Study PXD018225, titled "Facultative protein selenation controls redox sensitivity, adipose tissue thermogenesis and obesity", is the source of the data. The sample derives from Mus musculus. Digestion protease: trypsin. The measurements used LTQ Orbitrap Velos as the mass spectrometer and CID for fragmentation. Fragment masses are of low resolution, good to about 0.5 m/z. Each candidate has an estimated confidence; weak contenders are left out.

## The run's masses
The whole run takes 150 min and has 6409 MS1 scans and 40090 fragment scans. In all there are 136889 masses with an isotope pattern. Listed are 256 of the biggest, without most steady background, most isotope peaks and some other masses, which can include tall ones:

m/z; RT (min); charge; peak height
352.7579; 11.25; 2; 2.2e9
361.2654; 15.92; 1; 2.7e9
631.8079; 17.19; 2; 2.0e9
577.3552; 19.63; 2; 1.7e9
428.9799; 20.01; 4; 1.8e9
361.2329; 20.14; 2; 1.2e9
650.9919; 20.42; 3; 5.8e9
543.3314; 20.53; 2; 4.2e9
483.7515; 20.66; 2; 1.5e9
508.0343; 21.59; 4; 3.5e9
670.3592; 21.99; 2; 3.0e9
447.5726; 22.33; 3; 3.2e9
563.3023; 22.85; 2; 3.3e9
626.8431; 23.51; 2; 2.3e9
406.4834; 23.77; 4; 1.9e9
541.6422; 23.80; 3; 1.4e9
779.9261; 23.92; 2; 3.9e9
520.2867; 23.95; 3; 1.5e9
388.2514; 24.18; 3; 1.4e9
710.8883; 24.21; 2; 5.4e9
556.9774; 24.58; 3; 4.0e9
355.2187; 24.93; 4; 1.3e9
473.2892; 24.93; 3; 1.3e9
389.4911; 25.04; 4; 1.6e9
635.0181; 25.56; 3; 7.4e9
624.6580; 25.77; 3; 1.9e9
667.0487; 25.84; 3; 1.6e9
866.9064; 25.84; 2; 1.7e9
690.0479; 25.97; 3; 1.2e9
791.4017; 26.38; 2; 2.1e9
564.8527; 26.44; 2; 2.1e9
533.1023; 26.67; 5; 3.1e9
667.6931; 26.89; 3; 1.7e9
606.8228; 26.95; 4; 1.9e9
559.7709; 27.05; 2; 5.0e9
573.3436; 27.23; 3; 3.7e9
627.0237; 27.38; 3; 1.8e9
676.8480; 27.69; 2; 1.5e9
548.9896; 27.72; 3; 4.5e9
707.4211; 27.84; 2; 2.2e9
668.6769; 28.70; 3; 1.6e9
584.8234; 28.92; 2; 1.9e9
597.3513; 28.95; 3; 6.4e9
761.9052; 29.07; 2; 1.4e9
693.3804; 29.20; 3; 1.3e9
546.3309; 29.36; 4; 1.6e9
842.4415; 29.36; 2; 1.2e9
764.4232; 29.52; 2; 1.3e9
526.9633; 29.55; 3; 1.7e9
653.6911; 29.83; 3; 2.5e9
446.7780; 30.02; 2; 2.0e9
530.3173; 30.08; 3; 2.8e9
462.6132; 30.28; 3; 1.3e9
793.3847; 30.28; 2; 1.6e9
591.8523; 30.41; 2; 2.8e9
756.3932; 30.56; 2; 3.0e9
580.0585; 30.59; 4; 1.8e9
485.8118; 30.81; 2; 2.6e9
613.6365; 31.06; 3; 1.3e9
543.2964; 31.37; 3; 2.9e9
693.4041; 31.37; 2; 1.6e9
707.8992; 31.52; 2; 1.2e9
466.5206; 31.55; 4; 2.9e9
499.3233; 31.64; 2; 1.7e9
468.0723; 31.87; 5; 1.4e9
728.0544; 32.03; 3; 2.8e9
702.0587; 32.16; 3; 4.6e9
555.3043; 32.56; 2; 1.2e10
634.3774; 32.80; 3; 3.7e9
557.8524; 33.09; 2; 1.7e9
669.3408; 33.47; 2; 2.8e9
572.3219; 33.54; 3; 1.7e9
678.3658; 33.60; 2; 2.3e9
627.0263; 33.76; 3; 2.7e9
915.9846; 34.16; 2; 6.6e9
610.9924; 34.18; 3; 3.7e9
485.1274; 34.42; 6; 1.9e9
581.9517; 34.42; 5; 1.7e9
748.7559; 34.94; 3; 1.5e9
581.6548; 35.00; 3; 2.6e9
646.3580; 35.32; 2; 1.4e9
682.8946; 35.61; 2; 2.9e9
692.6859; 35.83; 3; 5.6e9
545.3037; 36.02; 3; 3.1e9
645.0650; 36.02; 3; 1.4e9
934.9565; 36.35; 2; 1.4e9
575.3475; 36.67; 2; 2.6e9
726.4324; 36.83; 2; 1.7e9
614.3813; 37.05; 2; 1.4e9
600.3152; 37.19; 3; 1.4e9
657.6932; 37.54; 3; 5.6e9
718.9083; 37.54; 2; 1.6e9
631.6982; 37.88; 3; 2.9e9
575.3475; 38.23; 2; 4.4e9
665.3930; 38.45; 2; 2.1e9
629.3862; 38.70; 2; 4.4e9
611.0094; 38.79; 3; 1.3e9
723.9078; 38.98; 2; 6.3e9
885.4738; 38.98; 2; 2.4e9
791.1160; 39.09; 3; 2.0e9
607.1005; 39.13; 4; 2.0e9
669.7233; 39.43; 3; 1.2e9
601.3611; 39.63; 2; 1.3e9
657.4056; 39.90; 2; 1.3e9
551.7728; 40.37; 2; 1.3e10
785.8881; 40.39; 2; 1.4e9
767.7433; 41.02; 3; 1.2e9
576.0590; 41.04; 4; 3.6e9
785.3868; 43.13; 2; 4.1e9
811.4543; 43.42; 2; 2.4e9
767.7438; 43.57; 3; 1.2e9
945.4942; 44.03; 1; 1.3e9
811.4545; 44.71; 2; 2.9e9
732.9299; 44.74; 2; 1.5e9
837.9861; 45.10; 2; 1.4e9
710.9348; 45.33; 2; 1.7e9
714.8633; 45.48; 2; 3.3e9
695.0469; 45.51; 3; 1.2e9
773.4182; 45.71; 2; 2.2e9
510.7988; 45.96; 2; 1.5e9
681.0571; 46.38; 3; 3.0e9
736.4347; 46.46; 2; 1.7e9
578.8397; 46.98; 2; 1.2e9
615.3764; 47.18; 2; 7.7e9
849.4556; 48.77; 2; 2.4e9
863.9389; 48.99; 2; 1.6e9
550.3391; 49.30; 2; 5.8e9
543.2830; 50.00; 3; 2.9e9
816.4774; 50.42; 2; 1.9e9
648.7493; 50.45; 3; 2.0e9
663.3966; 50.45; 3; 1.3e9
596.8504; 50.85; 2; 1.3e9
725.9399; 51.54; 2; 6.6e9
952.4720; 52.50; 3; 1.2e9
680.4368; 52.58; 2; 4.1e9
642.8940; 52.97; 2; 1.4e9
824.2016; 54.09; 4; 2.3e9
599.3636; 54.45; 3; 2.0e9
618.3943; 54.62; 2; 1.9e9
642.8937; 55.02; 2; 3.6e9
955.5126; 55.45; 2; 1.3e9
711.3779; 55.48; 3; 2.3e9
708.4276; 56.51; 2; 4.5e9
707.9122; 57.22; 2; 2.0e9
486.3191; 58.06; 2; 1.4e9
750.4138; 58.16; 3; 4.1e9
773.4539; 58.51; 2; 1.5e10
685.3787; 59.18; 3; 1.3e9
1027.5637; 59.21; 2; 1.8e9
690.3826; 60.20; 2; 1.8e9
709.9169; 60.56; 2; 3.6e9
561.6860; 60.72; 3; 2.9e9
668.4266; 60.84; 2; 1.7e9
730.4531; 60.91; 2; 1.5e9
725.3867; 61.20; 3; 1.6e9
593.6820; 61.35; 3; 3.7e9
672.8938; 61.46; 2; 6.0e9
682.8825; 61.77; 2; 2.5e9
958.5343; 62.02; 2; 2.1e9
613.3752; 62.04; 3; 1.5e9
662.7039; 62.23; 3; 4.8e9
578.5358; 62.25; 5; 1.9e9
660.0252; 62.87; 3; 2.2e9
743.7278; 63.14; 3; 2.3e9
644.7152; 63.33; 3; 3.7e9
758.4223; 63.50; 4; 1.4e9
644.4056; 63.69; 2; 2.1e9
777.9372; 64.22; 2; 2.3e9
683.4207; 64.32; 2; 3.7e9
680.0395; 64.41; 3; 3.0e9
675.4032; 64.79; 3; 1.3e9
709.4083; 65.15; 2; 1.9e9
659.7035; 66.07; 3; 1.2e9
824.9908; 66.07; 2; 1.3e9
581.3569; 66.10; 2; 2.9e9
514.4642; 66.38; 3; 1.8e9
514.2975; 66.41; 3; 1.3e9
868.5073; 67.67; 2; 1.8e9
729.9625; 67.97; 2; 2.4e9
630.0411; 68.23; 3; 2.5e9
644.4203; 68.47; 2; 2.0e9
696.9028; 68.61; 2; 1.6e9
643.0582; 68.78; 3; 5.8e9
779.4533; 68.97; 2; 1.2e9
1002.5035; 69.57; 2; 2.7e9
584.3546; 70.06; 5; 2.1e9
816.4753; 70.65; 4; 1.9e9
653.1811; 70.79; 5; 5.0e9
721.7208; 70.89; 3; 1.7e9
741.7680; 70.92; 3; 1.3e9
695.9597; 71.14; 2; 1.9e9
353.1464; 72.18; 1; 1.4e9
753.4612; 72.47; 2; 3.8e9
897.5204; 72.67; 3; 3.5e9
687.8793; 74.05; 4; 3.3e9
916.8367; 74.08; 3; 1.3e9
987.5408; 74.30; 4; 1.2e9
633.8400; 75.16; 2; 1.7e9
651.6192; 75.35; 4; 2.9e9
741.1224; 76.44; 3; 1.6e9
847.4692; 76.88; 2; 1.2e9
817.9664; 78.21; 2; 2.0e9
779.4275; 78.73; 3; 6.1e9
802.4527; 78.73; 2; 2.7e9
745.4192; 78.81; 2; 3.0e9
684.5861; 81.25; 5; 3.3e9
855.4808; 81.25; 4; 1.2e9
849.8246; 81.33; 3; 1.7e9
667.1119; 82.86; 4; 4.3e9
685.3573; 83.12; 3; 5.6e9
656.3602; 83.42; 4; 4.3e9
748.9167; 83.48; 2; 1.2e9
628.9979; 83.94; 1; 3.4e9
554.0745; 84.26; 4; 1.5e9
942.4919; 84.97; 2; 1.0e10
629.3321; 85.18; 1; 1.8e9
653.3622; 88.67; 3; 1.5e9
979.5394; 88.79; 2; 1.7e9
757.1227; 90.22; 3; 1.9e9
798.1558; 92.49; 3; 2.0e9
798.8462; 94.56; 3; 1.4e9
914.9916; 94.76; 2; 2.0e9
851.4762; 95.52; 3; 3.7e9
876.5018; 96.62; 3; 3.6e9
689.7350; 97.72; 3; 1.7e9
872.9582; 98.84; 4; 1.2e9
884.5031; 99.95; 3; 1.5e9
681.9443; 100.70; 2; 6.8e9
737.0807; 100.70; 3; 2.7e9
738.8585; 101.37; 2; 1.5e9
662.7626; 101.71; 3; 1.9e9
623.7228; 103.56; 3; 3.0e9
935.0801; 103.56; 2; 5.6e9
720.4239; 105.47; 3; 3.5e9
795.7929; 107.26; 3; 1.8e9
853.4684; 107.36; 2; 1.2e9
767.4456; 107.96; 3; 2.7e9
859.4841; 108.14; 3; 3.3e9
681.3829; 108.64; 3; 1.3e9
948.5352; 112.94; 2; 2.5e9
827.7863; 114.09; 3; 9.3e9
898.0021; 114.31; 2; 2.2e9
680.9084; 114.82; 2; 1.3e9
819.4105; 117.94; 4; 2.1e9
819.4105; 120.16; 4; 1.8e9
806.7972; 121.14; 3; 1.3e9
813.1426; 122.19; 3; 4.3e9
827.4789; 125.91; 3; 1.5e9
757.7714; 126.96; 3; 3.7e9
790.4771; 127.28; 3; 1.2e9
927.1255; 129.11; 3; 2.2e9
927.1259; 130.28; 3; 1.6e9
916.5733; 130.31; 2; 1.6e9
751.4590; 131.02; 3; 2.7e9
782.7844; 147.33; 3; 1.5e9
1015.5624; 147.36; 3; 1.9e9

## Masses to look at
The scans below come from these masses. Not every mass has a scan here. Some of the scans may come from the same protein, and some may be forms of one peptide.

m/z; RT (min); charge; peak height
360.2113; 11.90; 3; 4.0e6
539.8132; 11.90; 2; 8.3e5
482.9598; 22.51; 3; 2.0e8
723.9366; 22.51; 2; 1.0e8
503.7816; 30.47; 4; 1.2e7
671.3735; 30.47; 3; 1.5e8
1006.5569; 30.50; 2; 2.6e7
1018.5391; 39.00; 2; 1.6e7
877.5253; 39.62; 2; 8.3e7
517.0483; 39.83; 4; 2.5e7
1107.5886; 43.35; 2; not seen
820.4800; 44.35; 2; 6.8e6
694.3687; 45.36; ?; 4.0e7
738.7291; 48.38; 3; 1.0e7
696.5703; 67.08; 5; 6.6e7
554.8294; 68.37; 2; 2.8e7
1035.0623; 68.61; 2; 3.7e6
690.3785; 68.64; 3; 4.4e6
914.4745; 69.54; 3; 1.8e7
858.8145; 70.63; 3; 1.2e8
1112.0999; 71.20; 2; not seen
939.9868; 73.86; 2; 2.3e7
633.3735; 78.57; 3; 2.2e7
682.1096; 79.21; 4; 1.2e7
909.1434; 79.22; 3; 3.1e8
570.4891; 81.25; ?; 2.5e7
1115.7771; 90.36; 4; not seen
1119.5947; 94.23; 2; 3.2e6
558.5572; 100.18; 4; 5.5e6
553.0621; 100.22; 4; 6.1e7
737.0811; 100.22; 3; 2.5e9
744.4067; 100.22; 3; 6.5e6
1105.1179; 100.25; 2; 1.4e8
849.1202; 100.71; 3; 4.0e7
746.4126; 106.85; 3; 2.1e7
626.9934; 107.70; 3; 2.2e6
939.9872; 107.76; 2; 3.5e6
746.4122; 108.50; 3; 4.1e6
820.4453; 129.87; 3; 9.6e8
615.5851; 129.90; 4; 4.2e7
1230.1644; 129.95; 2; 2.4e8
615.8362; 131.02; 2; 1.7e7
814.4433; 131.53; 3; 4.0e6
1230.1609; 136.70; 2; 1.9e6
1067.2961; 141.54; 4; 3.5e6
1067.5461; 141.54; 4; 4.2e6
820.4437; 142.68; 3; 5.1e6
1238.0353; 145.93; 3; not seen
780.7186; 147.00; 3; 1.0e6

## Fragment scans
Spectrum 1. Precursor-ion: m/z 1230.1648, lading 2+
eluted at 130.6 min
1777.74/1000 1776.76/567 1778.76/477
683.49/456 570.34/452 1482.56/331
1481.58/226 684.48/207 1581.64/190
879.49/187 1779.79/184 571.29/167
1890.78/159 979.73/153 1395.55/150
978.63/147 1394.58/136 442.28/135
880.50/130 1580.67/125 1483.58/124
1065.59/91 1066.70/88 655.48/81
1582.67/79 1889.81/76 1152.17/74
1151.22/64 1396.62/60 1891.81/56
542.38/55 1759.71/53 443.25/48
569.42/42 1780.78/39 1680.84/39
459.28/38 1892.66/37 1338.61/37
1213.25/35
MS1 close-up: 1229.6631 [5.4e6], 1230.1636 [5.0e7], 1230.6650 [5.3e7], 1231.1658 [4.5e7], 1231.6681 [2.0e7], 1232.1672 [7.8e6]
Call: (+229.16)-VLQLPVVSGTC(+125.05)EC(+125.05)FQK(+229.16)
Chance of being right: 90%
Fragment annotation: 442.28 -> b2; 443.25 -> b2 iso1; 542.38 -> a3; 570.34 -> b3; 571.29 -> b3 iso1; 655.48 -> a4; 683.49 -> b4; 684.48 -> b4 iso1; 879.49 -> y4 or b6; 978.63 -> b7; 1065.59 -> b8; 1394.58 -> y8; 1481.58 -> y9; 1580.67 -> y10; 1759.71 -> y12-NH3; 1776.76 -> y12; 1889.81 -> y13

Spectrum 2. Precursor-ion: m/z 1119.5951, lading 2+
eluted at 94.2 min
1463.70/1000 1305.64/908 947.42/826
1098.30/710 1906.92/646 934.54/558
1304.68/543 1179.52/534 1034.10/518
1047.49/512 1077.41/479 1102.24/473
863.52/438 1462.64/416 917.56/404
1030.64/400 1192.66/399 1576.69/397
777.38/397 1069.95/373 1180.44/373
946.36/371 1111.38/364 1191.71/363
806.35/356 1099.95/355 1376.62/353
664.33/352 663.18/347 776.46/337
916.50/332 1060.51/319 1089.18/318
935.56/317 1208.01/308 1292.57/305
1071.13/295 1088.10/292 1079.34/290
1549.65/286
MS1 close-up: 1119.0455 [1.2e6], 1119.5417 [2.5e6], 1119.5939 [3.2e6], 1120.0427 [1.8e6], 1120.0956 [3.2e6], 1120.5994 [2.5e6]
Call: (+229.16)-AFNTISAWALQSGTLDASR
Chance of being right: 90%
Fragment annotation: 776.46 -> b5; 806.35 -> y8; 863.52 -> b6; 916.50 -> b7-H2O; 934.54 -> b7 or y9; 1047.49 -> y10; 1191.71 -> b9; 1304.68 -> y12; 1462.64 -> y14; 1576.69 -> b13

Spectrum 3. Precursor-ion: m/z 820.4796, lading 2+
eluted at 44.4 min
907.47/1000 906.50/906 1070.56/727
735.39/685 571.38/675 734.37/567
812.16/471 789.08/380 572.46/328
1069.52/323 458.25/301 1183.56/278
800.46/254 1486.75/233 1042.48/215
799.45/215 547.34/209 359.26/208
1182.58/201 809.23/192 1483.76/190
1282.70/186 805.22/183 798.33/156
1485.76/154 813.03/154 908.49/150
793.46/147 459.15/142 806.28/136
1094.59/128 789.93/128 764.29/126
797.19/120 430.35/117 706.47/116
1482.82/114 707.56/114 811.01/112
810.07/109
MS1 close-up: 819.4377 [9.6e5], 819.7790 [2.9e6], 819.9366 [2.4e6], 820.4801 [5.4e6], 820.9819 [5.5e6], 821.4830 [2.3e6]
Call: (+229.16)-EVIYPYVNGK(+229.16)
Chance of being right: 99%
Fragment annotation: 359.26 -> b1 or y1-NH3; 430.35 -> a2; 458.25 -> b2; 547.34 -> y3; 571.38 -> b3; 572.46 -> b3 iso1; 706.47 -> a4; 734.37 -> b4; 906.50 -> y6; 1069.52 -> y7; 1182.58 -> y8

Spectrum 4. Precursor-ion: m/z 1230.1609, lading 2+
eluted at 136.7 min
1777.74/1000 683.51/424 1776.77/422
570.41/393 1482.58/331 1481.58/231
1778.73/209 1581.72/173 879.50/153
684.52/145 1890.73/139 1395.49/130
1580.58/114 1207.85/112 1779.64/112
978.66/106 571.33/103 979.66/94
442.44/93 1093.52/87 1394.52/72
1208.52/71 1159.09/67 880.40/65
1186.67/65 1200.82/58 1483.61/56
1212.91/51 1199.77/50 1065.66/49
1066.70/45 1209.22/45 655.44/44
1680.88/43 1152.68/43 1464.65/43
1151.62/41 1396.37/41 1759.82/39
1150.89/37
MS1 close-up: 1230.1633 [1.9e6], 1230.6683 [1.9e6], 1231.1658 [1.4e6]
Same precursor as scan 1, but 6 min later. Recurring here: scan 1's b3, b4, b7, b8, y8, y9, y10 and y12.
Call: (+229.16)-VLQLPVVSGTC(+125.05)EC(+125.05)FQK(+229.16)
Chance of being right: 90%
Fragment annotation: 442.44 -> b2; 570.41 -> b3; 571.33 -> b3 iso1; 655.44 -> a4; 683.51 -> b4; 684.52 -> b4 iso1; 879.50 -> b6 or y4; 978.66 -> b7; 1065.66 -> b8; 1394.52 -> y8; 1464.65 -> y9-NH3; 1481.58 -> y9; 1580.58 -> y10; 1759.82 -> y12-NH3; 1776.77 -> y12

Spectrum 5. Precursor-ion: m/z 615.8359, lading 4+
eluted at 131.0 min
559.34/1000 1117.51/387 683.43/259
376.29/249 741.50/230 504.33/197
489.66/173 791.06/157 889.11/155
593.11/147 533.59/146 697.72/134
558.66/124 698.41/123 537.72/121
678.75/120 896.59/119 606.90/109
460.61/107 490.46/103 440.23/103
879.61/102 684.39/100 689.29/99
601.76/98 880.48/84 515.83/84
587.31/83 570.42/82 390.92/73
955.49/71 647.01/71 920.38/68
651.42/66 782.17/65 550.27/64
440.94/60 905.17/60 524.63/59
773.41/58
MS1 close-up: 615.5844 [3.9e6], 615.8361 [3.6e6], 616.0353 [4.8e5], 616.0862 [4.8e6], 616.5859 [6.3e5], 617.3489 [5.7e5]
Call: (+229.16)-VLQLPVVSGTC(+125.05)EC(+125.05)FQK(+229.16) selected as M+1
Chance of being right: 99%
Fragment annotation: 376.29 -> y1; 390.92 -> b5(2+); 440.23 -> y4(2+) or b6(2+); 504.33 -> y2; 533.59 -> b8(2+); 570.42 -> b3; 651.42 -> y3; 683.43 -> b4; 684.39 -> b4 iso1; 697.72 -> y8(2+); 741.50 -> y9(2+); 791.06 -> y10(2+) or b12(2+); 879.61 -> b6; 889.11 -> y12(2+); 905.17 -> b13(2+)

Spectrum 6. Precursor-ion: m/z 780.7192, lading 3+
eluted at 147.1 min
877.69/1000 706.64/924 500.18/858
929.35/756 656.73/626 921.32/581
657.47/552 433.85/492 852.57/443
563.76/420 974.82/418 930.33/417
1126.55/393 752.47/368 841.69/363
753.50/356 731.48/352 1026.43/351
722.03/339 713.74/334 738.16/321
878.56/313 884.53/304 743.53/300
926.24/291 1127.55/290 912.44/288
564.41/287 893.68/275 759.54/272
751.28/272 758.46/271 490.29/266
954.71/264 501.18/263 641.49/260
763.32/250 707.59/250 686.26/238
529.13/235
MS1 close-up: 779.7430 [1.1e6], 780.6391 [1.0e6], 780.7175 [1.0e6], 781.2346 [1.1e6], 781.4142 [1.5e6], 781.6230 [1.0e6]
Call: (+229.16)-GGSPLATALEWVNC(+125.05)SC(+125.05)PR
Chance of being right: 90%
Fragment annotation: 490.29 -> b9-H2O(2+); 500.18 -> y3; 501.18 -> y3 iso1; 563.76 -> b10(2+); 641.49 -> b5; 656.73 -> b11(2+); 706.64 -> b12(2+); 763.32 -> b13(2+); 877.69 -> b14(2+); 884.53 -> b8; 921.32 -> b15(2+); 929.35 -> y6; 930.33 -> y6 iso1; 1126.55 -> b10; 1127.55 -> b10 iso1

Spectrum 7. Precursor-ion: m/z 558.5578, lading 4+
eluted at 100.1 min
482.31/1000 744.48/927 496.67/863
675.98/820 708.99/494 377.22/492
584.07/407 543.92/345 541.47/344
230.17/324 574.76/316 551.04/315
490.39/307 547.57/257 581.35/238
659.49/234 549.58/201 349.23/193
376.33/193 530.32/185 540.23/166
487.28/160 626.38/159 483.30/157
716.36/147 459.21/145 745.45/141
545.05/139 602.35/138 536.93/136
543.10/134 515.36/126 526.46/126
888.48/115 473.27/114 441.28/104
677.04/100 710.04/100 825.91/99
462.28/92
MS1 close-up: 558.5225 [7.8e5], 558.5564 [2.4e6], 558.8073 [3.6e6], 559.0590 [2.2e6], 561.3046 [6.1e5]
Call: (+229.16)-GVTDNVVDTVVHYVPLPR with a sodium ion in place of a proton (+21.982 Da) (unlocalised)
Chance of being right: 90%
Fragment annotation: 441.28 -> y7(2+); 459.21 -> a3; 482.31 -> y4; 483.30 -> y4 iso1; 487.28 -> b3; 540.23 -> y9(2+); 543.92 -> y14(3+); 581.35 -> y5; 602.35 -> b4; 626.38 -> b10(2+); 659.49 -> y11(2+); 675.98 -> b11(2+); 708.99 -> y12(2+); 716.36 -> b5; 744.48 -> y6 or b12(2+); 825.91 -> b13(2+)

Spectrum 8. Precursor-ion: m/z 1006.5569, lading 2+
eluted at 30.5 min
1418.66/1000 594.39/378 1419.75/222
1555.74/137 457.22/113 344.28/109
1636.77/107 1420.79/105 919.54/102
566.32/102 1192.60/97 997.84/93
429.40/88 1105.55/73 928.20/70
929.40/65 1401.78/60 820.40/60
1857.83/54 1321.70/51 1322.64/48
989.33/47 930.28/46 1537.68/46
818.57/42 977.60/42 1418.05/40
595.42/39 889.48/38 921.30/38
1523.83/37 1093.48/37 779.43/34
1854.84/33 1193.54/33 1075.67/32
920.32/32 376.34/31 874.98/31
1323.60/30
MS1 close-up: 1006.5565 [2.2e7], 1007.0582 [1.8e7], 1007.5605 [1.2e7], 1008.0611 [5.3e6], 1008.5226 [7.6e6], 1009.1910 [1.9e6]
Call: (+229.16)-NLHPESWTQSNIK(+229.16)
Chance of being right: 99%
Fragment annotation: 344.28 -> b1; 376.34 -> y1; 429.40 -> a2; 457.22 -> b2; 566.32 -> a3; 594.39 -> b3; 595.42 -> b3 iso1; 818.57 -> y5; 820.40 -> b5; 889.48 -> b6-H2O; 919.54 -> y6; 997.84 -> precursor-H2O(2+); 1093.48 -> b7; 1105.55 -> y7; 1192.60 -> y8; 1193.54 -> y8 iso1; 1321.70 -> y9; 1322.64 -> b9; 1323.60 -> b9 iso1; 1401.78 -> y10-NH3; 1418.66 -> y10; 1419.75 -> y10 iso1; 1523.83 -> b11; 1537.68 -> y11-H2O; 1555.74 -> y11; 1636.77 -> b12

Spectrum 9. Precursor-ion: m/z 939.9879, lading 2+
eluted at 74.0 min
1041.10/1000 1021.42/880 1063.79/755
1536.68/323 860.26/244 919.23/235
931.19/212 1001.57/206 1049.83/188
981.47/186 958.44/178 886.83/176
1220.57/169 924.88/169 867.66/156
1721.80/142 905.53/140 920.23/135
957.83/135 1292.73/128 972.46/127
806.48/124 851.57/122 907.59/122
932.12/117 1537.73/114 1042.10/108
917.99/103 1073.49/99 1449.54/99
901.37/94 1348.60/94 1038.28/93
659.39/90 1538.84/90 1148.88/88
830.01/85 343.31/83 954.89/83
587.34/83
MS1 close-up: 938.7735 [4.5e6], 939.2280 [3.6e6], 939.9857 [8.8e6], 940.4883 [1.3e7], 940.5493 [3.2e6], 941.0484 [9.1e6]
Call: (+229.16)-LSTQFTAANELAC(+125.05)R
Chance of being right: 99%
Fragment annotation: 343.31 -> b1; 587.34 -> y4; 659.39 -> b4; 806.48 -> b5; 901.37 -> y7; 907.59 -> b6; 931.19 -> precursor-H2O(2+); 972.46 -> y8; 1073.49 -> y9; 1220.57 -> y10; 1292.73 -> b10; 1348.60 -> y11; 1536.68 -> y13; 1537.73 -> y13 iso1

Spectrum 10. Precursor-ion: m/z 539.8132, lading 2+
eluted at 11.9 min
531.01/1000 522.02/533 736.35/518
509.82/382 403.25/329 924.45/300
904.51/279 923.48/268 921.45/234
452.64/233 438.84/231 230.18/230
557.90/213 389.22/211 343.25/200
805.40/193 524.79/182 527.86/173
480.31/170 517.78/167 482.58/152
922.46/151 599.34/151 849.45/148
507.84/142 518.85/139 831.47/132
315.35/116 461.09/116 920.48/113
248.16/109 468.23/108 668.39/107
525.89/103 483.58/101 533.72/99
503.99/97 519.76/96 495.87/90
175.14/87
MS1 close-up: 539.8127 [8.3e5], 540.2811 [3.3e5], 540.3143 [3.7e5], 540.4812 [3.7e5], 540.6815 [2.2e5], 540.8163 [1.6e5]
Call: (+229.16)-LHMGHVR
Chance of being right: 99%
Fragment annotation: 175.14 -> y1; 315.35 -> a1; 343.25 -> b1; 403.25 -> b5(2+); 468.23 -> y4; 480.31 -> b2; 531.01 -> precursor-H2O(2+); 599.34 -> y5; 668.39 -> b4; 736.35 -> y6; 805.40 -> b5; 904.51 -> b6

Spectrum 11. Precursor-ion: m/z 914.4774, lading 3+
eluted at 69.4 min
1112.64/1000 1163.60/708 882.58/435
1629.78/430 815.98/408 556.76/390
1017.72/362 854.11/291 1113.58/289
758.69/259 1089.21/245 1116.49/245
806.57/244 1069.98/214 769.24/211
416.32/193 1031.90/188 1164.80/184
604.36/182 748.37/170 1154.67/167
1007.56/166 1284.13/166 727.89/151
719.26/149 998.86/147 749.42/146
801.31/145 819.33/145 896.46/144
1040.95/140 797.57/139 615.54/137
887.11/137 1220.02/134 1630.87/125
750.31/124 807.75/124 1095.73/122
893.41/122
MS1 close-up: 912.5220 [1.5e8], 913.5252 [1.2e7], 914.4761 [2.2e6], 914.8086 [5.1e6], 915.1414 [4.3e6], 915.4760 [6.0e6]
Call: (+42.01)-SM(+15.99)NK(+229.16)GPTLLDGDLPEQENVLQR
Chance of being right: 90%
Fragment annotation: 416.32 -> y3; 556.76 -> y9(2+); 615.54 -> b9(2+); 748.37 -> b4; 758.69 -> b12(2+) or y6; 806.57 -> b13-H2O(2+); 1112.64 -> y9; 1113.58 -> y9 iso1; 1116.49 -> b8; 1154.67 -> b19-H2O(2+); 1163.60 -> b19(2+); 1220.02 -> b20(2+); 1284.13 -> b21(2+); 1629.78 -> b13; 1630.87 -> b13 iso1

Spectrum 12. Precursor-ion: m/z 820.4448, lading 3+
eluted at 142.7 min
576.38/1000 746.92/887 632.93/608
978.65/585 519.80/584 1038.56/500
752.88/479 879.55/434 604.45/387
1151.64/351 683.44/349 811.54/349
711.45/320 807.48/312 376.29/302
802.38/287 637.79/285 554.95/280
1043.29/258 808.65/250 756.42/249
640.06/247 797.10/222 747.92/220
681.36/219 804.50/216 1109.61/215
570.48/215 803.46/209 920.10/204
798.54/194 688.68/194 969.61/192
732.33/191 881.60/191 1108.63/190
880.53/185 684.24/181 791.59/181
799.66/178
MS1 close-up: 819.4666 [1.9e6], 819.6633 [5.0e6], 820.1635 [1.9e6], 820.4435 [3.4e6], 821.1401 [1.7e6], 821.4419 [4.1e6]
Call: (+229.16)-VLQLPVVSGTC(+125.05)EC(+125.05)FQK(+229.16)
Chance of being right: 90%
Fragment annotation: 376.29 -> y1; 570.48 -> b3; 683.44 -> b4; 732.33 -> y9-H2O(2+); 879.55 -> b6 or y4; 969.61 -> b14-H2O(2+); 978.65 -> b7 or b14(2+)

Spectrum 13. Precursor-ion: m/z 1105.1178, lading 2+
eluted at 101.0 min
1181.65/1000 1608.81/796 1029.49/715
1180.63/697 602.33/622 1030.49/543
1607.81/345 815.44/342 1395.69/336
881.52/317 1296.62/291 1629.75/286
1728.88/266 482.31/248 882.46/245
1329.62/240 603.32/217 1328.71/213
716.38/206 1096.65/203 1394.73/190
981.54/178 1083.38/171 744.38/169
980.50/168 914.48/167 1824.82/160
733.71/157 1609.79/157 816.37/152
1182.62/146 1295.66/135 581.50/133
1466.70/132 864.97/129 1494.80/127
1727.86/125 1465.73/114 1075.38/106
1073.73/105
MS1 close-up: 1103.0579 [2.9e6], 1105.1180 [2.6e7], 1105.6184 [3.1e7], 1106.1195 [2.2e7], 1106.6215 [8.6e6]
Against scan 7, this peptide measures about 21.98 Da lighter. Recurring here: that scan's b4, b5, y4 and y5.
Call: (+229.16)-GVTDNVVDTVVHYVPLPR
Chance of being right: 99%
Fragment annotation: 482.31 -> y4; 581.50 -> y5; 602.33 -> b4; 603.32 -> b4 iso1; 716.38 -> b5; 744.38 -> y6; 815.44 -> b6; 816.37 -> b6 iso1; 881.52 -> y7; 914.48 -> b7; 980.50 -> y8; 1029.49 -> b8; 1030.49 -> b8 iso1; 1180.63 -> y10; 1295.66 -> y11; 1328.71 -> b11; 1394.73 -> y12; 1465.73 -> b12; 1607.81 -> y14; 1727.86 -> b14; 1824.82 -> b15

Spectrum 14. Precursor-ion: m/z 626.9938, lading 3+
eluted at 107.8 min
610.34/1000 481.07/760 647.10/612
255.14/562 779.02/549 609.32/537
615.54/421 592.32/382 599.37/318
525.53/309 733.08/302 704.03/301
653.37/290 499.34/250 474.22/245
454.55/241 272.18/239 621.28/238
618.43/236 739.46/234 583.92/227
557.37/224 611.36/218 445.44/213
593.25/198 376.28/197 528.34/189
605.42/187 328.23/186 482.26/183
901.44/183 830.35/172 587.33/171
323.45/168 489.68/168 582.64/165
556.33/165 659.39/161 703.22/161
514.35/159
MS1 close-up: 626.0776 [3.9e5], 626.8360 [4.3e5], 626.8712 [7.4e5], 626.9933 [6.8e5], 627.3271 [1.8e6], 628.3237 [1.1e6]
The same neutral mass as scan 9, at another charge, but 34 min later. The peaks in common include scan 9's b4, y4 and y7.
Call: (+229.16)-LSTQFTAANELAC(+125.05)R
Chance of being right: 90%
Fragment annotation: 474.22 -> y3; 481.07 -> b7-H2O(2+); 489.68 -> b7(2+); 525.53 -> b8(2+); 582.64 -> b9(2+); 587.33 -> y4; 621.28 -> precursor-H2O(3+); 647.10 -> b10(2+); 659.39 -> b4; 830.35 -> y6; 901.44 -> y7

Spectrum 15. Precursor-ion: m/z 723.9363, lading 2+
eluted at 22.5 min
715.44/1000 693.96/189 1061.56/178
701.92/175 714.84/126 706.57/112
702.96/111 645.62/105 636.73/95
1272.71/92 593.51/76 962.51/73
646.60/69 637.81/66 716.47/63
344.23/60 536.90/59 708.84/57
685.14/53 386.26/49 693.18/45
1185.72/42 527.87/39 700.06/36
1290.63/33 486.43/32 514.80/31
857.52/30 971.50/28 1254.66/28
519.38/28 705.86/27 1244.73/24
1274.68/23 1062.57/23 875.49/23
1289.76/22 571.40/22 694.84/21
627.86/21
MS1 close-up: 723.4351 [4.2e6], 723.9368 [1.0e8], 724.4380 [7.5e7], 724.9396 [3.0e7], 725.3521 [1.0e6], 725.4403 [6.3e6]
Call: (+229.16)-RVSTLANTLSR
Chance of being right: 99%
Fragment annotation: 386.26 -> b1; 636.73 -> b10(2+); 714.84 -> precursor-H2O(2+); 875.49 -> y8; 962.51 -> y9; 971.50 -> b7; 1061.56 -> y10; 1062.57 -> y10 iso1; 1185.72 -> b9; 1244.73 -> a10; 1254.66 -> b10-H2O; 1272.71 -> b10

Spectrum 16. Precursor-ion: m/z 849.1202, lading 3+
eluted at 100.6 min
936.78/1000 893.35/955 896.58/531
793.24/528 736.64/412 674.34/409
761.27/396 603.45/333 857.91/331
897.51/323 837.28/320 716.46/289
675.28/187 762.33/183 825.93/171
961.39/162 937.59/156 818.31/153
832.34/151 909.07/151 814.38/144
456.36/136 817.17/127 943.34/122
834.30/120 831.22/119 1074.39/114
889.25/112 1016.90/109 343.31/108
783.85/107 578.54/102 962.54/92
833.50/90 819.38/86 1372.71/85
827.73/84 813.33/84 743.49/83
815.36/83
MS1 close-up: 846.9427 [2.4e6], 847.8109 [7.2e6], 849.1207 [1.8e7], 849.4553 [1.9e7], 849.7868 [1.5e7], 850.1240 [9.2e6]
Call: (+229.16)-LAQALGLPYSEVIEASPDGTER
Chance of being right: 90%
Fragment annotation: 343.31 -> b1; 674.34 -> y6; 675.28 -> y6 iso1; 736.64 -> b12(2+); 761.27 -> y7; 762.33 -> y7 iso1; 783.85 -> b13-H2O(2+); 793.24 -> b13(2+); 814.38 -> y8-H2O; 832.34 -> y8; 833.50 -> y8 iso1; 857.91 -> b14(2+); 893.35 -> b15(2+); 896.58 -> b7; 897.51 -> b7 iso1; 936.78 -> b16(2+); 943.34 -> y9-H2O; 961.39 -> y9; 962.54 -> y9 iso1; 1074.39 -> y10; 1372.71 -> b11

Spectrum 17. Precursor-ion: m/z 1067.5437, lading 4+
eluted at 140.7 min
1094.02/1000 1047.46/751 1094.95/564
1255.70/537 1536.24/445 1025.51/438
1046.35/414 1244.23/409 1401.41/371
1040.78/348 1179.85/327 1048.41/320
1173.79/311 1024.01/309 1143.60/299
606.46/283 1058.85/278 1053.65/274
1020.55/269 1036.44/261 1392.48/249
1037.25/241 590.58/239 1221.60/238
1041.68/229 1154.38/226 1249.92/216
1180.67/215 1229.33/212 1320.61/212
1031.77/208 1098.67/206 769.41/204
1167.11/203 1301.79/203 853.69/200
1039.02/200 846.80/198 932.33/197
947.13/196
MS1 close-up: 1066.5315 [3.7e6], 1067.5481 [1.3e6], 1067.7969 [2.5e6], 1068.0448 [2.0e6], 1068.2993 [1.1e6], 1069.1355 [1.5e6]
Call: (+229.16)-ELILTVLSVPPHEADN(+0.98)LDPSDDSLGQSFYDYTEK(+229.16)
Chance of being right: 30%
Could also be: (+229.16)-ELILTVLSVPPHEADNLDPSDDSLGQSFYDYTEK(+229.16) selected as M+1 (prob. 15%); another sequence or form (prob. 55%)
Fragment annotation (top candidate): 606.46 -> y3; 769.41 -> y4; 1036.44 -> b17(2+); 1047.46 -> y6; 1048.41 -> y6 iso1; 1094.02 -> b18(2+); 1098.67 -> b8 or y17(2+); 1179.85 -> b9-H2O; 1180.67 -> b9-H2O iso1; 1392.48 -> b24-H2O(2+) or y9-NH3; 1401.41 -> b24(2+)

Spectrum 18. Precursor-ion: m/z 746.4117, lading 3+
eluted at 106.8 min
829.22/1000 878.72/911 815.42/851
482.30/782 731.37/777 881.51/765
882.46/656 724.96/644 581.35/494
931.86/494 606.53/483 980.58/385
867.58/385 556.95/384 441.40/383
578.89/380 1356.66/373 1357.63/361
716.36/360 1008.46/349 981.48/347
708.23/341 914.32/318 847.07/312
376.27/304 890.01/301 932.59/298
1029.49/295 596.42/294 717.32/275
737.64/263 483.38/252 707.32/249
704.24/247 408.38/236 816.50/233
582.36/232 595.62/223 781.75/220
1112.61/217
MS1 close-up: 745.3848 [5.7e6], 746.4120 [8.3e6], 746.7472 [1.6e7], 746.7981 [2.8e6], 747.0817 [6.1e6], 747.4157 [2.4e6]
Call: (+229.16)-GVTDNVVDT(+27.99)VVHYVPLPR
Chance of being right: 35%
Could also be: another sequence or form (prob. 65%)
Fragment annotation: 408.38 -> b6(2+); 441.40 -> y7(2+); 482.30 -> y4; 483.38 -> y4 iso1; 581.35 -> y5; 582.36 -> y5 iso1; 716.36 -> b5; 815.42 -> b6; 816.50 -> b6 iso1; 829.22 -> b13(2+); 878.72 -> b14(2+); 881.51 -> y7; 980.58 -> y8; 1029.49 -> b8; 1356.66 -> b11; 1357.63 -> b11 iso1

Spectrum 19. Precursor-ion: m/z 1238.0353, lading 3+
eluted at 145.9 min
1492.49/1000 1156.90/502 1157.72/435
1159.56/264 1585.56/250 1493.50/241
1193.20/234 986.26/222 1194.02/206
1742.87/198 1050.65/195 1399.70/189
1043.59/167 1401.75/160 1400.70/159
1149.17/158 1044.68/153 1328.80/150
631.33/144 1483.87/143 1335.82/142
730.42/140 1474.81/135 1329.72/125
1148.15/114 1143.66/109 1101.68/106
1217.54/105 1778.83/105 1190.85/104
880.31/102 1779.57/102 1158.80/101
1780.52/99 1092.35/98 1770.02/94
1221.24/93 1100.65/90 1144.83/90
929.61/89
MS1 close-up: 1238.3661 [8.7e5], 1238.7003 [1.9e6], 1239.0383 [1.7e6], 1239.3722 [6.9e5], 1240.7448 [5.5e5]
Call: (+229.16)-NSISVPIASTSDK(+229.16)VLGATLAGC(+125.05)E(-18.01)LALGMAK(+229.16)
Chance of being right: 35%
Could also be: another sequence or form (prob. 65%)
Fragment annotation: 631.33 -> b4; 730.42 -> b5; 880.31 -> b13(2+); 929.61 -> b14(2+); 986.26 -> b15(2+); 1043.59 -> y8; 1100.65 -> b18(2+); 1221.24 -> b21(2+); 1328.80 -> y10; 1329.72 -> y10 iso1; 1399.70 -> y11; 1400.70 -> y11 iso1; 1401.75 -> b12

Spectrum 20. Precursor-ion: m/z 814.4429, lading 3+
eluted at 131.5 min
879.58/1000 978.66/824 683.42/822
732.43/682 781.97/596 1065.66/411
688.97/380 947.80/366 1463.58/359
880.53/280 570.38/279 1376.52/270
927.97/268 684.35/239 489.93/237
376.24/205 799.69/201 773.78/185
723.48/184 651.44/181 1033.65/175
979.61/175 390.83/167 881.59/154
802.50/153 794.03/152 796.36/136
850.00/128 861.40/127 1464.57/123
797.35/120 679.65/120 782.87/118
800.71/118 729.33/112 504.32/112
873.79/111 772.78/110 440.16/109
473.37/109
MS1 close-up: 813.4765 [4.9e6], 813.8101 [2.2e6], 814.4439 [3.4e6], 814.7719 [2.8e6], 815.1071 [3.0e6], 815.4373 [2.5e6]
Call: (+229.16)-VLQLPVVSGTC(+125.05)E(-18.01)C(+125.05)FQK(+229.16)
Chance of being right: 45%
Could also be: (+229.16)-VLQLPVVSGT(-18.01)C(+125.05)EC(+125.05)FQK(+229.16) (prob. 40%); another sequence or form (prob. 15%)
Fragment annotation (top candidate): 376.24 -> y1; 390.83 -> b5(2+); 440.16 -> y4(2+) or b6(2+); 489.93 -> b7(2+); 504.32 -> y2; 570.38 -> b3; 651.44 -> y3; 683.42 -> b4; 684.35 -> b4 iso1; 688.97 -> y8(2+); 723.48 -> y9-H2O(2+); 732.43 -> y9(2+); 781.97 -> y10(2+) or b12(2+); 861.40 -> y4-H2O; 879.58 -> b6 or y4; 978.66 -> b7; 979.61 -> b7 iso1; 1033.65 -> b15(2+); 1065.66 -> b8; 1376.52 -> y8; 1463.58 -> y9; 1464.57 -> y9 iso1

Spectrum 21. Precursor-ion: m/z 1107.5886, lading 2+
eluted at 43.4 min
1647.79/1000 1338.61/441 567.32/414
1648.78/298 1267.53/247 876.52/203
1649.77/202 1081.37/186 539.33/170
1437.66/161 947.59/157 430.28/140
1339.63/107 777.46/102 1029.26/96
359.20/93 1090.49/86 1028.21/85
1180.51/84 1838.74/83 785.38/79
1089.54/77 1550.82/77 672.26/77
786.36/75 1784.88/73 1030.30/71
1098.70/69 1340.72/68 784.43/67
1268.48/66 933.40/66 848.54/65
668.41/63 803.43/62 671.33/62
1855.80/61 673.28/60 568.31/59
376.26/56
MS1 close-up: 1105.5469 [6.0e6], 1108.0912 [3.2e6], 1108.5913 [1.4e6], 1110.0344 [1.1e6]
Call: (+229.16)-EAHPLVASVC(+125.05)NAYEK(+229.16)
Chance of being right: 99%
Fragment annotation: 359.20 -> b1; 376.26 -> y1; 430.28 -> b2; 539.33 -> a3; 567.32 -> b3; 568.31 -> b3 iso1; 668.41 -> y3; 777.46 -> b5; 848.54 -> a6; 876.52 -> b6; 947.59 -> b7; 1081.37 -> y6; 1098.70 -> precursor-H2O(2+); 1180.51 -> y7; 1267.53 -> y8; 1268.48 -> y8 iso1; 1338.61 -> y9; 1339.63 -> y9 iso1; 1437.66 -> y10; 1550.82 -> y11; 1647.79 -> y12; 1648.78 -> y12 iso1; 1784.88 -> y13; 1838.74 -> b14; 1855.80 -> y14

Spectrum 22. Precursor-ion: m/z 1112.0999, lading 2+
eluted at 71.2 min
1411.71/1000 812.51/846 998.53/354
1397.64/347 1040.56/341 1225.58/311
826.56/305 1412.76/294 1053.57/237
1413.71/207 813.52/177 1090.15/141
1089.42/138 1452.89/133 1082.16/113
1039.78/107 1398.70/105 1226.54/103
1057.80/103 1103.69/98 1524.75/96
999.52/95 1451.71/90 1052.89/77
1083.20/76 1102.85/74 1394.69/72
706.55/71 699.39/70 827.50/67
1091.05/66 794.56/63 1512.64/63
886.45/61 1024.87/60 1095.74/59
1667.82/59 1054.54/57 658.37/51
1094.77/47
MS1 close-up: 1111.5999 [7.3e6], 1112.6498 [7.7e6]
Call: (+229.16)-GPTLLDGDLPEQENVLQR
Chance of being right: 90%
Fragment annotation: 699.39 -> y12(2+); 826.56 -> b6; 827.50 -> b6 iso1; 886.45 -> y7; 998.53 -> b8; 999.52 -> b8 iso1; 1225.58 -> y10; 1226.54 -> y10 iso1; 1397.64 -> y12; 1398.70 -> y12 iso1; 1512.64 -> y13

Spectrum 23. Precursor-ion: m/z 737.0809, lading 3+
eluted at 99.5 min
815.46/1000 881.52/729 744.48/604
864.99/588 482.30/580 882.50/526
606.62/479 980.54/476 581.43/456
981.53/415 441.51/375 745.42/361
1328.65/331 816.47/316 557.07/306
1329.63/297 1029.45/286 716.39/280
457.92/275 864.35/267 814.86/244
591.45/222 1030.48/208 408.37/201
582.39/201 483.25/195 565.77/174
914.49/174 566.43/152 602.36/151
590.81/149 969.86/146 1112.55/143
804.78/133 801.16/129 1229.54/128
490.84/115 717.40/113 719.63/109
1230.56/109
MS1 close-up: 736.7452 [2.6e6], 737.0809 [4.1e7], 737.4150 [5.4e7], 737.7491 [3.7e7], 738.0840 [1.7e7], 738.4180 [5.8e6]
The same neutral mass as scan 13, in a different charge state, but 2 min earlier. The peaks in common include scan 13's b7, b8, b11, y4, y5, y6, y7 and y8.
Call: (+229.16)-GVTDNVVDTVVHYVPLPR
Chance of being right: 99%
Fragment annotation: 408.37 -> b6(2+); 441.51 -> y7(2+); 457.92 -> b7(2+); 482.30 -> y4; 483.25 -> y4 iso1; 490.84 -> y8(2+); 557.07 -> b9-H2O(2+); 565.77 -> b9(2+); 581.43 -> y5; 582.39 -> y5 iso1; 590.81 -> y10(2+); 602.36 -> b4; 606.62 -> b10-H2O(2+); 716.39 -> b5; 717.40 -> b5 iso1; 744.48 -> y6; 745.42 -> y6 iso1; 804.78 -> y14(2+); 814.86 -> b13(2+); 815.46 -> b6; 816.47 -> b6 iso1; 881.52 -> y7; 882.50 -> y7 iso1; 914.49 -> b7; 969.86 -> b16(2+); 980.54 -> y8; 1029.45 -> b8; 1030.48 -> b8 iso1; 1112.55 -> b9-H2O; 1229.54 -> b10; 1230.56 -> b10 iso1; 1328.65 -> b11; 1329.63 -> b11 iso1

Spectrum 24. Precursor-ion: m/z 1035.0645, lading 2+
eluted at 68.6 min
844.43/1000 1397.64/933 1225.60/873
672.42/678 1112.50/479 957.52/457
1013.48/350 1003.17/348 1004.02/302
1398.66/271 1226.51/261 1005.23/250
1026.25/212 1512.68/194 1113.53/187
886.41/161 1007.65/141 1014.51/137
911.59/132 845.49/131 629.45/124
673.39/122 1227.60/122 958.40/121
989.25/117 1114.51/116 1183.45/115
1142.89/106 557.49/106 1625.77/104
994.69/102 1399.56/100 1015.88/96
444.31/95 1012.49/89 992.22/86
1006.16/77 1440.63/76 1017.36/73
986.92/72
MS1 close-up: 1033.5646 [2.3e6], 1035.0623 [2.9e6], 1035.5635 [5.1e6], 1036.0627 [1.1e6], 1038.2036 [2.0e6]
Against scan 22, this peptide measures about 154.07 Da lighter. The peaks in common include scan 22's y7, y10, y12 and y13. Shifted by that mass: scan 22's b6 to 672.42 (b4 here), b8 to 844.43 (b6 here).
Call: (+229.16)-TLLDGDLPEQENVLQR
Chance of being right: 99%
Fragment annotation: 444.31 -> b2; 557.49 -> b3; 629.45 -> y5; 672.42 -> b4; 673.39 -> b4 iso1; 844.43 -> b6; 845.49 -> b6 iso1; 886.41 -> y7; 957.52 -> b7; 958.40 -> b7 iso1; 1026.25 -> precursor-H2O(2+); 1112.50 -> y9; 1113.53 -> y9 iso1; 1183.45 -> b9; 1225.60 -> y10; 1226.51 -> y10 iso1; 1397.64 -> y12; 1398.66 -> y12 iso1; 1440.63 -> b11; 1512.68 -> y13; 1625.77 -> y14

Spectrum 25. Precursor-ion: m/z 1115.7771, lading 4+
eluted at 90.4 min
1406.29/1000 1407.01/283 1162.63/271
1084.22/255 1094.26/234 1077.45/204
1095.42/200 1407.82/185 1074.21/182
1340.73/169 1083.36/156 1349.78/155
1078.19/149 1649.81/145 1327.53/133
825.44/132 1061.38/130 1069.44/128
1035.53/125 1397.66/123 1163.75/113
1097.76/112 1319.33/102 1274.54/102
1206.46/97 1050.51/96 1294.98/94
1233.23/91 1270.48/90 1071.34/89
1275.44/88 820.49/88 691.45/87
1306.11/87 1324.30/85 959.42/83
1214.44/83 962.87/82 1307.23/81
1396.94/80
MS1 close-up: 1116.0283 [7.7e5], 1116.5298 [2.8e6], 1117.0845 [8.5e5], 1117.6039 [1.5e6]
Call: (+229.16)-LEDQMQEDREEGSFTEGLSEASLPSGLMEGSAEDAEK(+229.16)
Chance of being right: 90%
Fragment annotation: 691.45 -> y4; 820.49 -> y5; 825.44 -> y14(2+); 1035.53 -> y8; 1069.44 -> y19(2+); 1077.45 -> b16(2+); 1162.63 -> b18(2+); 1206.46 -> b19(2+); 1270.48 -> b20(2+); 1306.11 -> b21(2+); 1340.73 -> b22-H2O(2+); 1349.78 -> b22(2+); 1396.94 -> b23-H2O(2+); 1406.29 -> b23(2+); 1649.81 -> y14

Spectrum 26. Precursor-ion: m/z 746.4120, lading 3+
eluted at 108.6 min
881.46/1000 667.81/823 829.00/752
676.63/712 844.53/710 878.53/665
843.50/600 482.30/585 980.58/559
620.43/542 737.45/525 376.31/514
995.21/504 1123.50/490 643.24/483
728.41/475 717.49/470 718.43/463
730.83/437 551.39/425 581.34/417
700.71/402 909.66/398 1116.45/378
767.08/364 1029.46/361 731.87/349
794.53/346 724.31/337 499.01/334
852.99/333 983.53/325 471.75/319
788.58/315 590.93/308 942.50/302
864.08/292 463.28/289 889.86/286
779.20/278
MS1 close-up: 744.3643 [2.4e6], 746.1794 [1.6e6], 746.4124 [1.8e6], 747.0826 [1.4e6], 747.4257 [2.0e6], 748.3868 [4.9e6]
Call: (+229.16)-GVT(+27.99)DNVVDTVVHYVPLPR
Chance of being right: 35%
Could also be: another sequence or form (prob. 65%)
Fragment annotation: 482.30 -> y4; 581.34 -> y5; 590.93 -> y10(2+); 829.00 -> b13(2+); 843.50 -> b6; 878.53 -> b14(2+); 881.46 -> y7; 942.50 -> b7; 980.58 -> y8; 983.53 -> b16(2+)

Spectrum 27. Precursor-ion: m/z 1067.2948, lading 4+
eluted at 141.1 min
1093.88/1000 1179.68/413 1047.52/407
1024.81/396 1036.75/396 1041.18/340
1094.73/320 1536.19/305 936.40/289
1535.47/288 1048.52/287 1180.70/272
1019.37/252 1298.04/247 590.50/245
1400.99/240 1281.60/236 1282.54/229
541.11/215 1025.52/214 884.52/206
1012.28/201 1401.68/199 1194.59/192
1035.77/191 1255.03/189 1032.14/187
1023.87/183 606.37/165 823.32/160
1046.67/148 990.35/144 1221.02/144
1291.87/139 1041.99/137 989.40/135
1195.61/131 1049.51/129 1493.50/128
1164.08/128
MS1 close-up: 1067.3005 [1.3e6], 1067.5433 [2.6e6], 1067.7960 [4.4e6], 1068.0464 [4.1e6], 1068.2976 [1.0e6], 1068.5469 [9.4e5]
Call: (+229.16)-ELILTVLSVPPHEADNLDPSDDSLGQSFYDYTEK(+229.16)
Chance of being right: 90%
Fragment annotation: 606.37 -> y3; 884.52 -> y5; 1023.87 -> y25(3+); 1041.18 -> y16(2+); 1047.52 -> y6; 1048.52 -> y6 iso1; 1093.88 -> b18(2+); 1179.68 -> b9-H2O; 1180.70 -> b9-H2O iso1; 1194.59 -> y7; 1195.61 -> y7 iso1; 1281.60 -> y8; 1282.54 -> y8 iso1; 1291.87 -> b22-H2O(2+); 1400.99 -> b24(2+); 1493.50 -> b26(2+); 1535.47 -> y25(2+)

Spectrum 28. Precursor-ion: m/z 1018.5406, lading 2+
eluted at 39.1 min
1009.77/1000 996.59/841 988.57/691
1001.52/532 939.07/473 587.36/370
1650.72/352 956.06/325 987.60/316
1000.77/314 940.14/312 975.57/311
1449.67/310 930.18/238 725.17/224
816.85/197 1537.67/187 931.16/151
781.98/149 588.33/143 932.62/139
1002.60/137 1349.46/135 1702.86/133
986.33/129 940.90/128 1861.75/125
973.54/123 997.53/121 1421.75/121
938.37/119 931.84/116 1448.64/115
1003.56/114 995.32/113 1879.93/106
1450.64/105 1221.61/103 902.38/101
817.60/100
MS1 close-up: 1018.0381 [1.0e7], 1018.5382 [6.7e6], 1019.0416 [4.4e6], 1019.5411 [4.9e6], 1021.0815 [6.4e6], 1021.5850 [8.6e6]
Call: (+229.16)-RLSTQFTAAN(+0.98)ELAC(+125.05)R
Chance of being right: 30%
Could also be: another sequence or form (prob. 70%)
Fragment annotation: 587.36 -> y4; 588.33 -> y4 iso1; 781.98 -> b12(2+); 816.85 -> y14-H2O(2+); 817.60 -> b13(2+); 902.38 -> y7; 973.54 -> y8; 1009.77 -> precursor-H2O(2+); 1221.61 -> y10; 1349.46 -> y11; 1421.75 -> a11; 1449.67 -> b11; 1450.64 -> y12; 1537.67 -> y13; 1650.72 -> y14; 1861.75 -> b14

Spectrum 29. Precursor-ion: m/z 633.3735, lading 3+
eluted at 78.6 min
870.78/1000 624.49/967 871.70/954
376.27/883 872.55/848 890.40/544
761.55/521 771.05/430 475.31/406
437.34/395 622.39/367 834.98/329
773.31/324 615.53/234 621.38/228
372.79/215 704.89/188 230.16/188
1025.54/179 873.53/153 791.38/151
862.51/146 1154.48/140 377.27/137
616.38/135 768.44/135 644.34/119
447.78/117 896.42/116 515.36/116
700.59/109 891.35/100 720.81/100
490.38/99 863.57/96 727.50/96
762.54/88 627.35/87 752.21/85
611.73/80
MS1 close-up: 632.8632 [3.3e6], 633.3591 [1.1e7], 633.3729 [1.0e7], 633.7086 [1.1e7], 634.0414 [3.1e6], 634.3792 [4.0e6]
Call: (+229.16)-FLMFQEEVLRK(+229.16)
Chance of being right: 99%
Fragment annotation: 372.79 -> y4(2+); 376.27 -> y1; 437.34 -> y5(2+); 490.38 -> b2; 515.36 -> y2-NH3; 621.38 -> b3; 704.89 -> y9(2+); 727.50 -> y4-NH3; 761.55 -> y10(2+); 768.44 -> b4; 896.42 -> b5; 1025.54 -> b6; 1154.48 -> b7

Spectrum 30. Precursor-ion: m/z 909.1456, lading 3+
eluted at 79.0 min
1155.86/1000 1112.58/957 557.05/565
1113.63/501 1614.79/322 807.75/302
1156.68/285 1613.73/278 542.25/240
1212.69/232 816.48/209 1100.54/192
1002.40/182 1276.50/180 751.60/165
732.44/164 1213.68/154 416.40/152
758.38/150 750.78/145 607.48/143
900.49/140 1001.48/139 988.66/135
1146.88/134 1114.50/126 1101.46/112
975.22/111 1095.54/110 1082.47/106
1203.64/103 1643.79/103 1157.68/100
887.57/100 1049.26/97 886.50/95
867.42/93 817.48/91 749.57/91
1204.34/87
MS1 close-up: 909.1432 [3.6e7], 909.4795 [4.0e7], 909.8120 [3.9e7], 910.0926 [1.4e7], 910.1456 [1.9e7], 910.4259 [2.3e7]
Compared with scan 11, the neutral mass is about 16.00 Da lighter. Recurring here: that scan's y3, y9 and y9(2+). Moved by the same mass, divided by the ion's charge: scan 11's b4 to 732.44, b8 to 1100.54, b9(2+) to 607.48, b13 to 1613.73, b19(2+) to 1155.86.
Call: (+42.01)-SMNK(+229.16)GPTLLDGDLPEQENVLQR
Chance of being right: 90%
Fragment annotation: 416.40 -> y3; 557.05 -> y9(2+); 607.48 -> b9(2+); 732.44 -> b4; 750.78 -> b12(2+); 758.38 -> y6; 807.75 -> b13(2+); 886.50 -> y7 or b6; 988.66 -> y18-H2O(2+); 1049.26 -> b17(2+); 1095.54 -> y9-NH3; 1100.54 -> b8; 1101.46 -> b8 iso1; 1112.58 -> y9; 1113.63 -> y9 iso1; 1155.86 -> b19(2+); 1276.50 -> b21(2+); 1613.73 -> b13; 1614.79 -> b13 iso1

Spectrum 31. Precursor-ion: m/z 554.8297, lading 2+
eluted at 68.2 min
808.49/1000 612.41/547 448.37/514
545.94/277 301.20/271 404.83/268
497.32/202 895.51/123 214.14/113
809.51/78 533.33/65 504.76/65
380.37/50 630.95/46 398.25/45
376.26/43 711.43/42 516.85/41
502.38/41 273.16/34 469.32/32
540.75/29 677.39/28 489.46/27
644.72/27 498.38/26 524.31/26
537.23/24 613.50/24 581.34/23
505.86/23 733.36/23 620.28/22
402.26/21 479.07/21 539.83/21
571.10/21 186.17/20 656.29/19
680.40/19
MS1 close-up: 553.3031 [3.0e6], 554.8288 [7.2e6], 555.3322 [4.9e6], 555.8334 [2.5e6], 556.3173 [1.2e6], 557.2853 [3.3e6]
Call: no peptide assigned

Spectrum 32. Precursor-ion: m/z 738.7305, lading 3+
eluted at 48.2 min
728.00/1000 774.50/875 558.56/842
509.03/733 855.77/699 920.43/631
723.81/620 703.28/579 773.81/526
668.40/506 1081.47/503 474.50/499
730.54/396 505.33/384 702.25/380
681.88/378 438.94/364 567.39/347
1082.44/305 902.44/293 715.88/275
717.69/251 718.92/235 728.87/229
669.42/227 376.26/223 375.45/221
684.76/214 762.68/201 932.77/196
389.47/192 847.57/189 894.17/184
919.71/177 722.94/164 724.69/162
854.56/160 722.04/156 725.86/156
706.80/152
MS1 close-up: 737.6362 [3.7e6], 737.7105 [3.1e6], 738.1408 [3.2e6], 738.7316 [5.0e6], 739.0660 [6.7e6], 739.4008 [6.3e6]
Same neutral mass as scan 21, in a different charge state, but 5 min later. Recurring here: scan 21's y1, y3 and y6.
Call: (+229.16)-EAHPLVASVC(+125.05)NAYEK(+229.16)
Chance of being right: 99%
Fragment annotation: 376.26 -> y1; 389.47 -> b5(2+); 438.94 -> b6(2+); 474.50 -> b7(2+); 505.33 -> y2; 567.39 -> b3 or b9(2+); 668.40 -> y3; 669.42 -> y3 iso1; 773.81 -> b12(2+); 855.77 -> b13(2+); 920.43 -> b14(2+); 1081.47 -> y6; 1082.44 -> y6 iso1

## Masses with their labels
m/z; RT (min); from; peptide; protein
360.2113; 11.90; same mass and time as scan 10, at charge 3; (+229.16)-LHMGHVR; Lars2
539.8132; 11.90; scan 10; (+229.16)-LHMGHVR; Lars2
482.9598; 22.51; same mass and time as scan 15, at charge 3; (+229.16)-RVSTLANTLSR; Plin1
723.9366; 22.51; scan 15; (+229.16)-RVSTLANTLSR; Plin1
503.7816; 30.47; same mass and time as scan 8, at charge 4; (+229.16)-NLHPESWTQSNIK(+229.16); Lars2
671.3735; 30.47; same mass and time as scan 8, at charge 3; (+229.16)-NLHPESWTQSNIK(+229.16); Lars2
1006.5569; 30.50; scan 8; (+229.16)-NLHPESWTQSNIK(+229.16); Lars2
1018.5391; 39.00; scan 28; (+229.16)-RLSTQFTAAN(+0.98)ELAC(+125.05)R (only a guess); Plin1, if the peptide is right
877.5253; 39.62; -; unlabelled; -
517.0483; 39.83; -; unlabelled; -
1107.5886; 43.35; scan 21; (+229.16)-EAHPLVASVC(+125.05)NAYEK(+229.16); Plin1
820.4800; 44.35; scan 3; (+229.16)-EVIYPYVNGK(+229.16); Steap4
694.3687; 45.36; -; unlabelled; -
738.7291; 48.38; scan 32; (+229.16)-EAHPLVASVC(+125.05)NAYEK(+229.16); Plin1
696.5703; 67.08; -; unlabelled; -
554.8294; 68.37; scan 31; unlabelled; -
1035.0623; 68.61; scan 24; (+229.16)-TLLDGDLPEQENVLQR; Plin1
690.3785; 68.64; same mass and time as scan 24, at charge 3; (+229.16)-TLLDGDLPEQENVLQR; Plin1
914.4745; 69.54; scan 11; (+42.01)-SM(+15.99)NK(+229.16)GPTLLDGDLPEQENVLQR; Plin1
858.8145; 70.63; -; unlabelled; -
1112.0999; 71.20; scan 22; (+229.16)-GPTLLDGDLPEQENVLQR; Plin1
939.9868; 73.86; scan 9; (+229.16)-LSTQFTAANELAC(+125.05)R; Plin1
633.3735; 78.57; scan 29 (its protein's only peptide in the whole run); (+229.16)-FLMFQEEVLRK(+229.16); Ascc1 (rests on one peptide)
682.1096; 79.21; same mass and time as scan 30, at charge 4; (+42.01)-SMNK(+229.16)GPTLLDGDLPEQENVLQR; Plin1
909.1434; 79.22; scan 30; (+42.01)-SMNK(+229.16)GPTLLDGDLPEQENVLQR; Plin1
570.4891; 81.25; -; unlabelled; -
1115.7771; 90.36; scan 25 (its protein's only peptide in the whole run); (+229.16)-LEDQMQEDREEGSFTEGLSEASLPSGLMEGSAEDAEK(+229.16); Cavin2 (rests on one peptide)
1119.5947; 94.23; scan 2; (+229.16)-AFNTISAWALQSGTLDASR; Steap4
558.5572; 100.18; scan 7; (+229.16)-GVTDNVVDTVVHYVPLPR + a sodium ion in place of a proton (+21.982 Da) (site open); Plin1
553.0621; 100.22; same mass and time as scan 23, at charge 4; (+229.16)-GVTDNVVDTVVHYVPLPR; Plin1
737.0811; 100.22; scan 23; (+229.16)-GVTDNVVDTVVHYVPLPR; Plin1
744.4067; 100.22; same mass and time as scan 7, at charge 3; (+229.16)-GVTDNVVDTVVHYVPLPR with a sodium ion in place of a proton (+21.982 Da) (unlocalised); Plin1
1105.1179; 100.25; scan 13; (+229.16)-GVTDNVVDTVVHYVPLPR; Plin1
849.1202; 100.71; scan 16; (+229.16)-LAQALGLPYSEVIEASPDGTER; Lars2
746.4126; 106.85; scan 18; (+229.16)-GVTDNVVDT(+27.99)VVHYVPLPR (only a guess); Plin1, if the peptide is right
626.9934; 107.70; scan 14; (+229.16)-LSTQFTAANELAC(+125.05)R; Plin1
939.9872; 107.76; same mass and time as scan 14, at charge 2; (+229.16)-LSTQFTAANELAC(+125.05)R; Plin1
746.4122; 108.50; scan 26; (+229.16)-GVT(+27.99)DNVVDTVVHYVPLPR (only a guess); Plin1, if the peptide is right
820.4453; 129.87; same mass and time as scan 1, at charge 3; (+229.16)-VLQLPVVSGTC(+125.05)EC(+125.05)FQK(+229.16); Plin1
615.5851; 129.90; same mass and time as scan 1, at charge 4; (+229.16)-VLQLPVVSGTC(+125.05)EC(+125.05)FQK(+229.16); Plin1
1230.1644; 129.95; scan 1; (+229.16)-VLQLPVVSGTC(+125.05)EC(+125.05)FQK(+229.16); Plin1
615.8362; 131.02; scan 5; (+229.16)-VLQLPVVSGTC(+125.05)EC(+125.05)FQK(+229.16) selected as M+1; Plin1
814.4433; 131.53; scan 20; (+229.16)-VLQLPVVSGTC(+125.05)E(-18.01)C(+125.05)FQK(+229.16) (site uncertain); Plin1
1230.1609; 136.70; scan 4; (+229.16)-VLQLPVVSGTC(+125.05)EC(+125.05)FQK(+229.16); Plin1
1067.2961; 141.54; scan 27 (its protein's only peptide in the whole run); (+229.16)-ELILTVLSVPPHEADNLDPSDDSLGQSFYDYTEK(+229.16); Snx27 (rests on one peptide)
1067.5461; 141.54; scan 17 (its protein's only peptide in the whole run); (+229.16)-ELILTVLSVPPHEADN(+0.98)LDPSDDSLGQSFYDYTEK(+229.16) (only a guess); Snx27, if the peptide is right (rests on one peptide)
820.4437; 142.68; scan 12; (+229.16)-VLQLPVVSGTC(+125.05)EC(+125.05)FQK(+229.16); Plin1
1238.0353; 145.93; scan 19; (+229.16)-NSISVPIASTSDK(+229.16)VLGATLAGC(+125.05)E(-18.01)LALGMAK(+229.16) (only a guess); Plin1, if the peptide is right
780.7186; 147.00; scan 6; (+229.16)-GGSPLATALEWVNC(+125.05)SC(+125.05)PR; Lars2

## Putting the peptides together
- Scans 1, 4, 5, 7, 9, 11, 12, 13, 14, 15, 20, 21, 22, 23, 24, 30 and 32: 8 peptides of Perilipin-1 (Plin1, Q8CGN5). These scans cover residues 2-39, 46-60, 80-93, 220-230 and 391-408 of its 517 residues. Scans 18, 19, 26 and 28 may belong here too.
- Scans 2 and 3: 2 peptides of Metalloreductase STEAP4 (Steap4, Q923B6). These scans cover residues 133-151 and 222-231 of its 470 residues.
- Scans 6, 8, 10 and 16: 4 peptides of Probable leucine--tRNA ligase, mitochondrial (Lars2, Q8VDC0). These scans cover residues 96-102, 142-154, 385-406 and 490-507 of its 902 residues.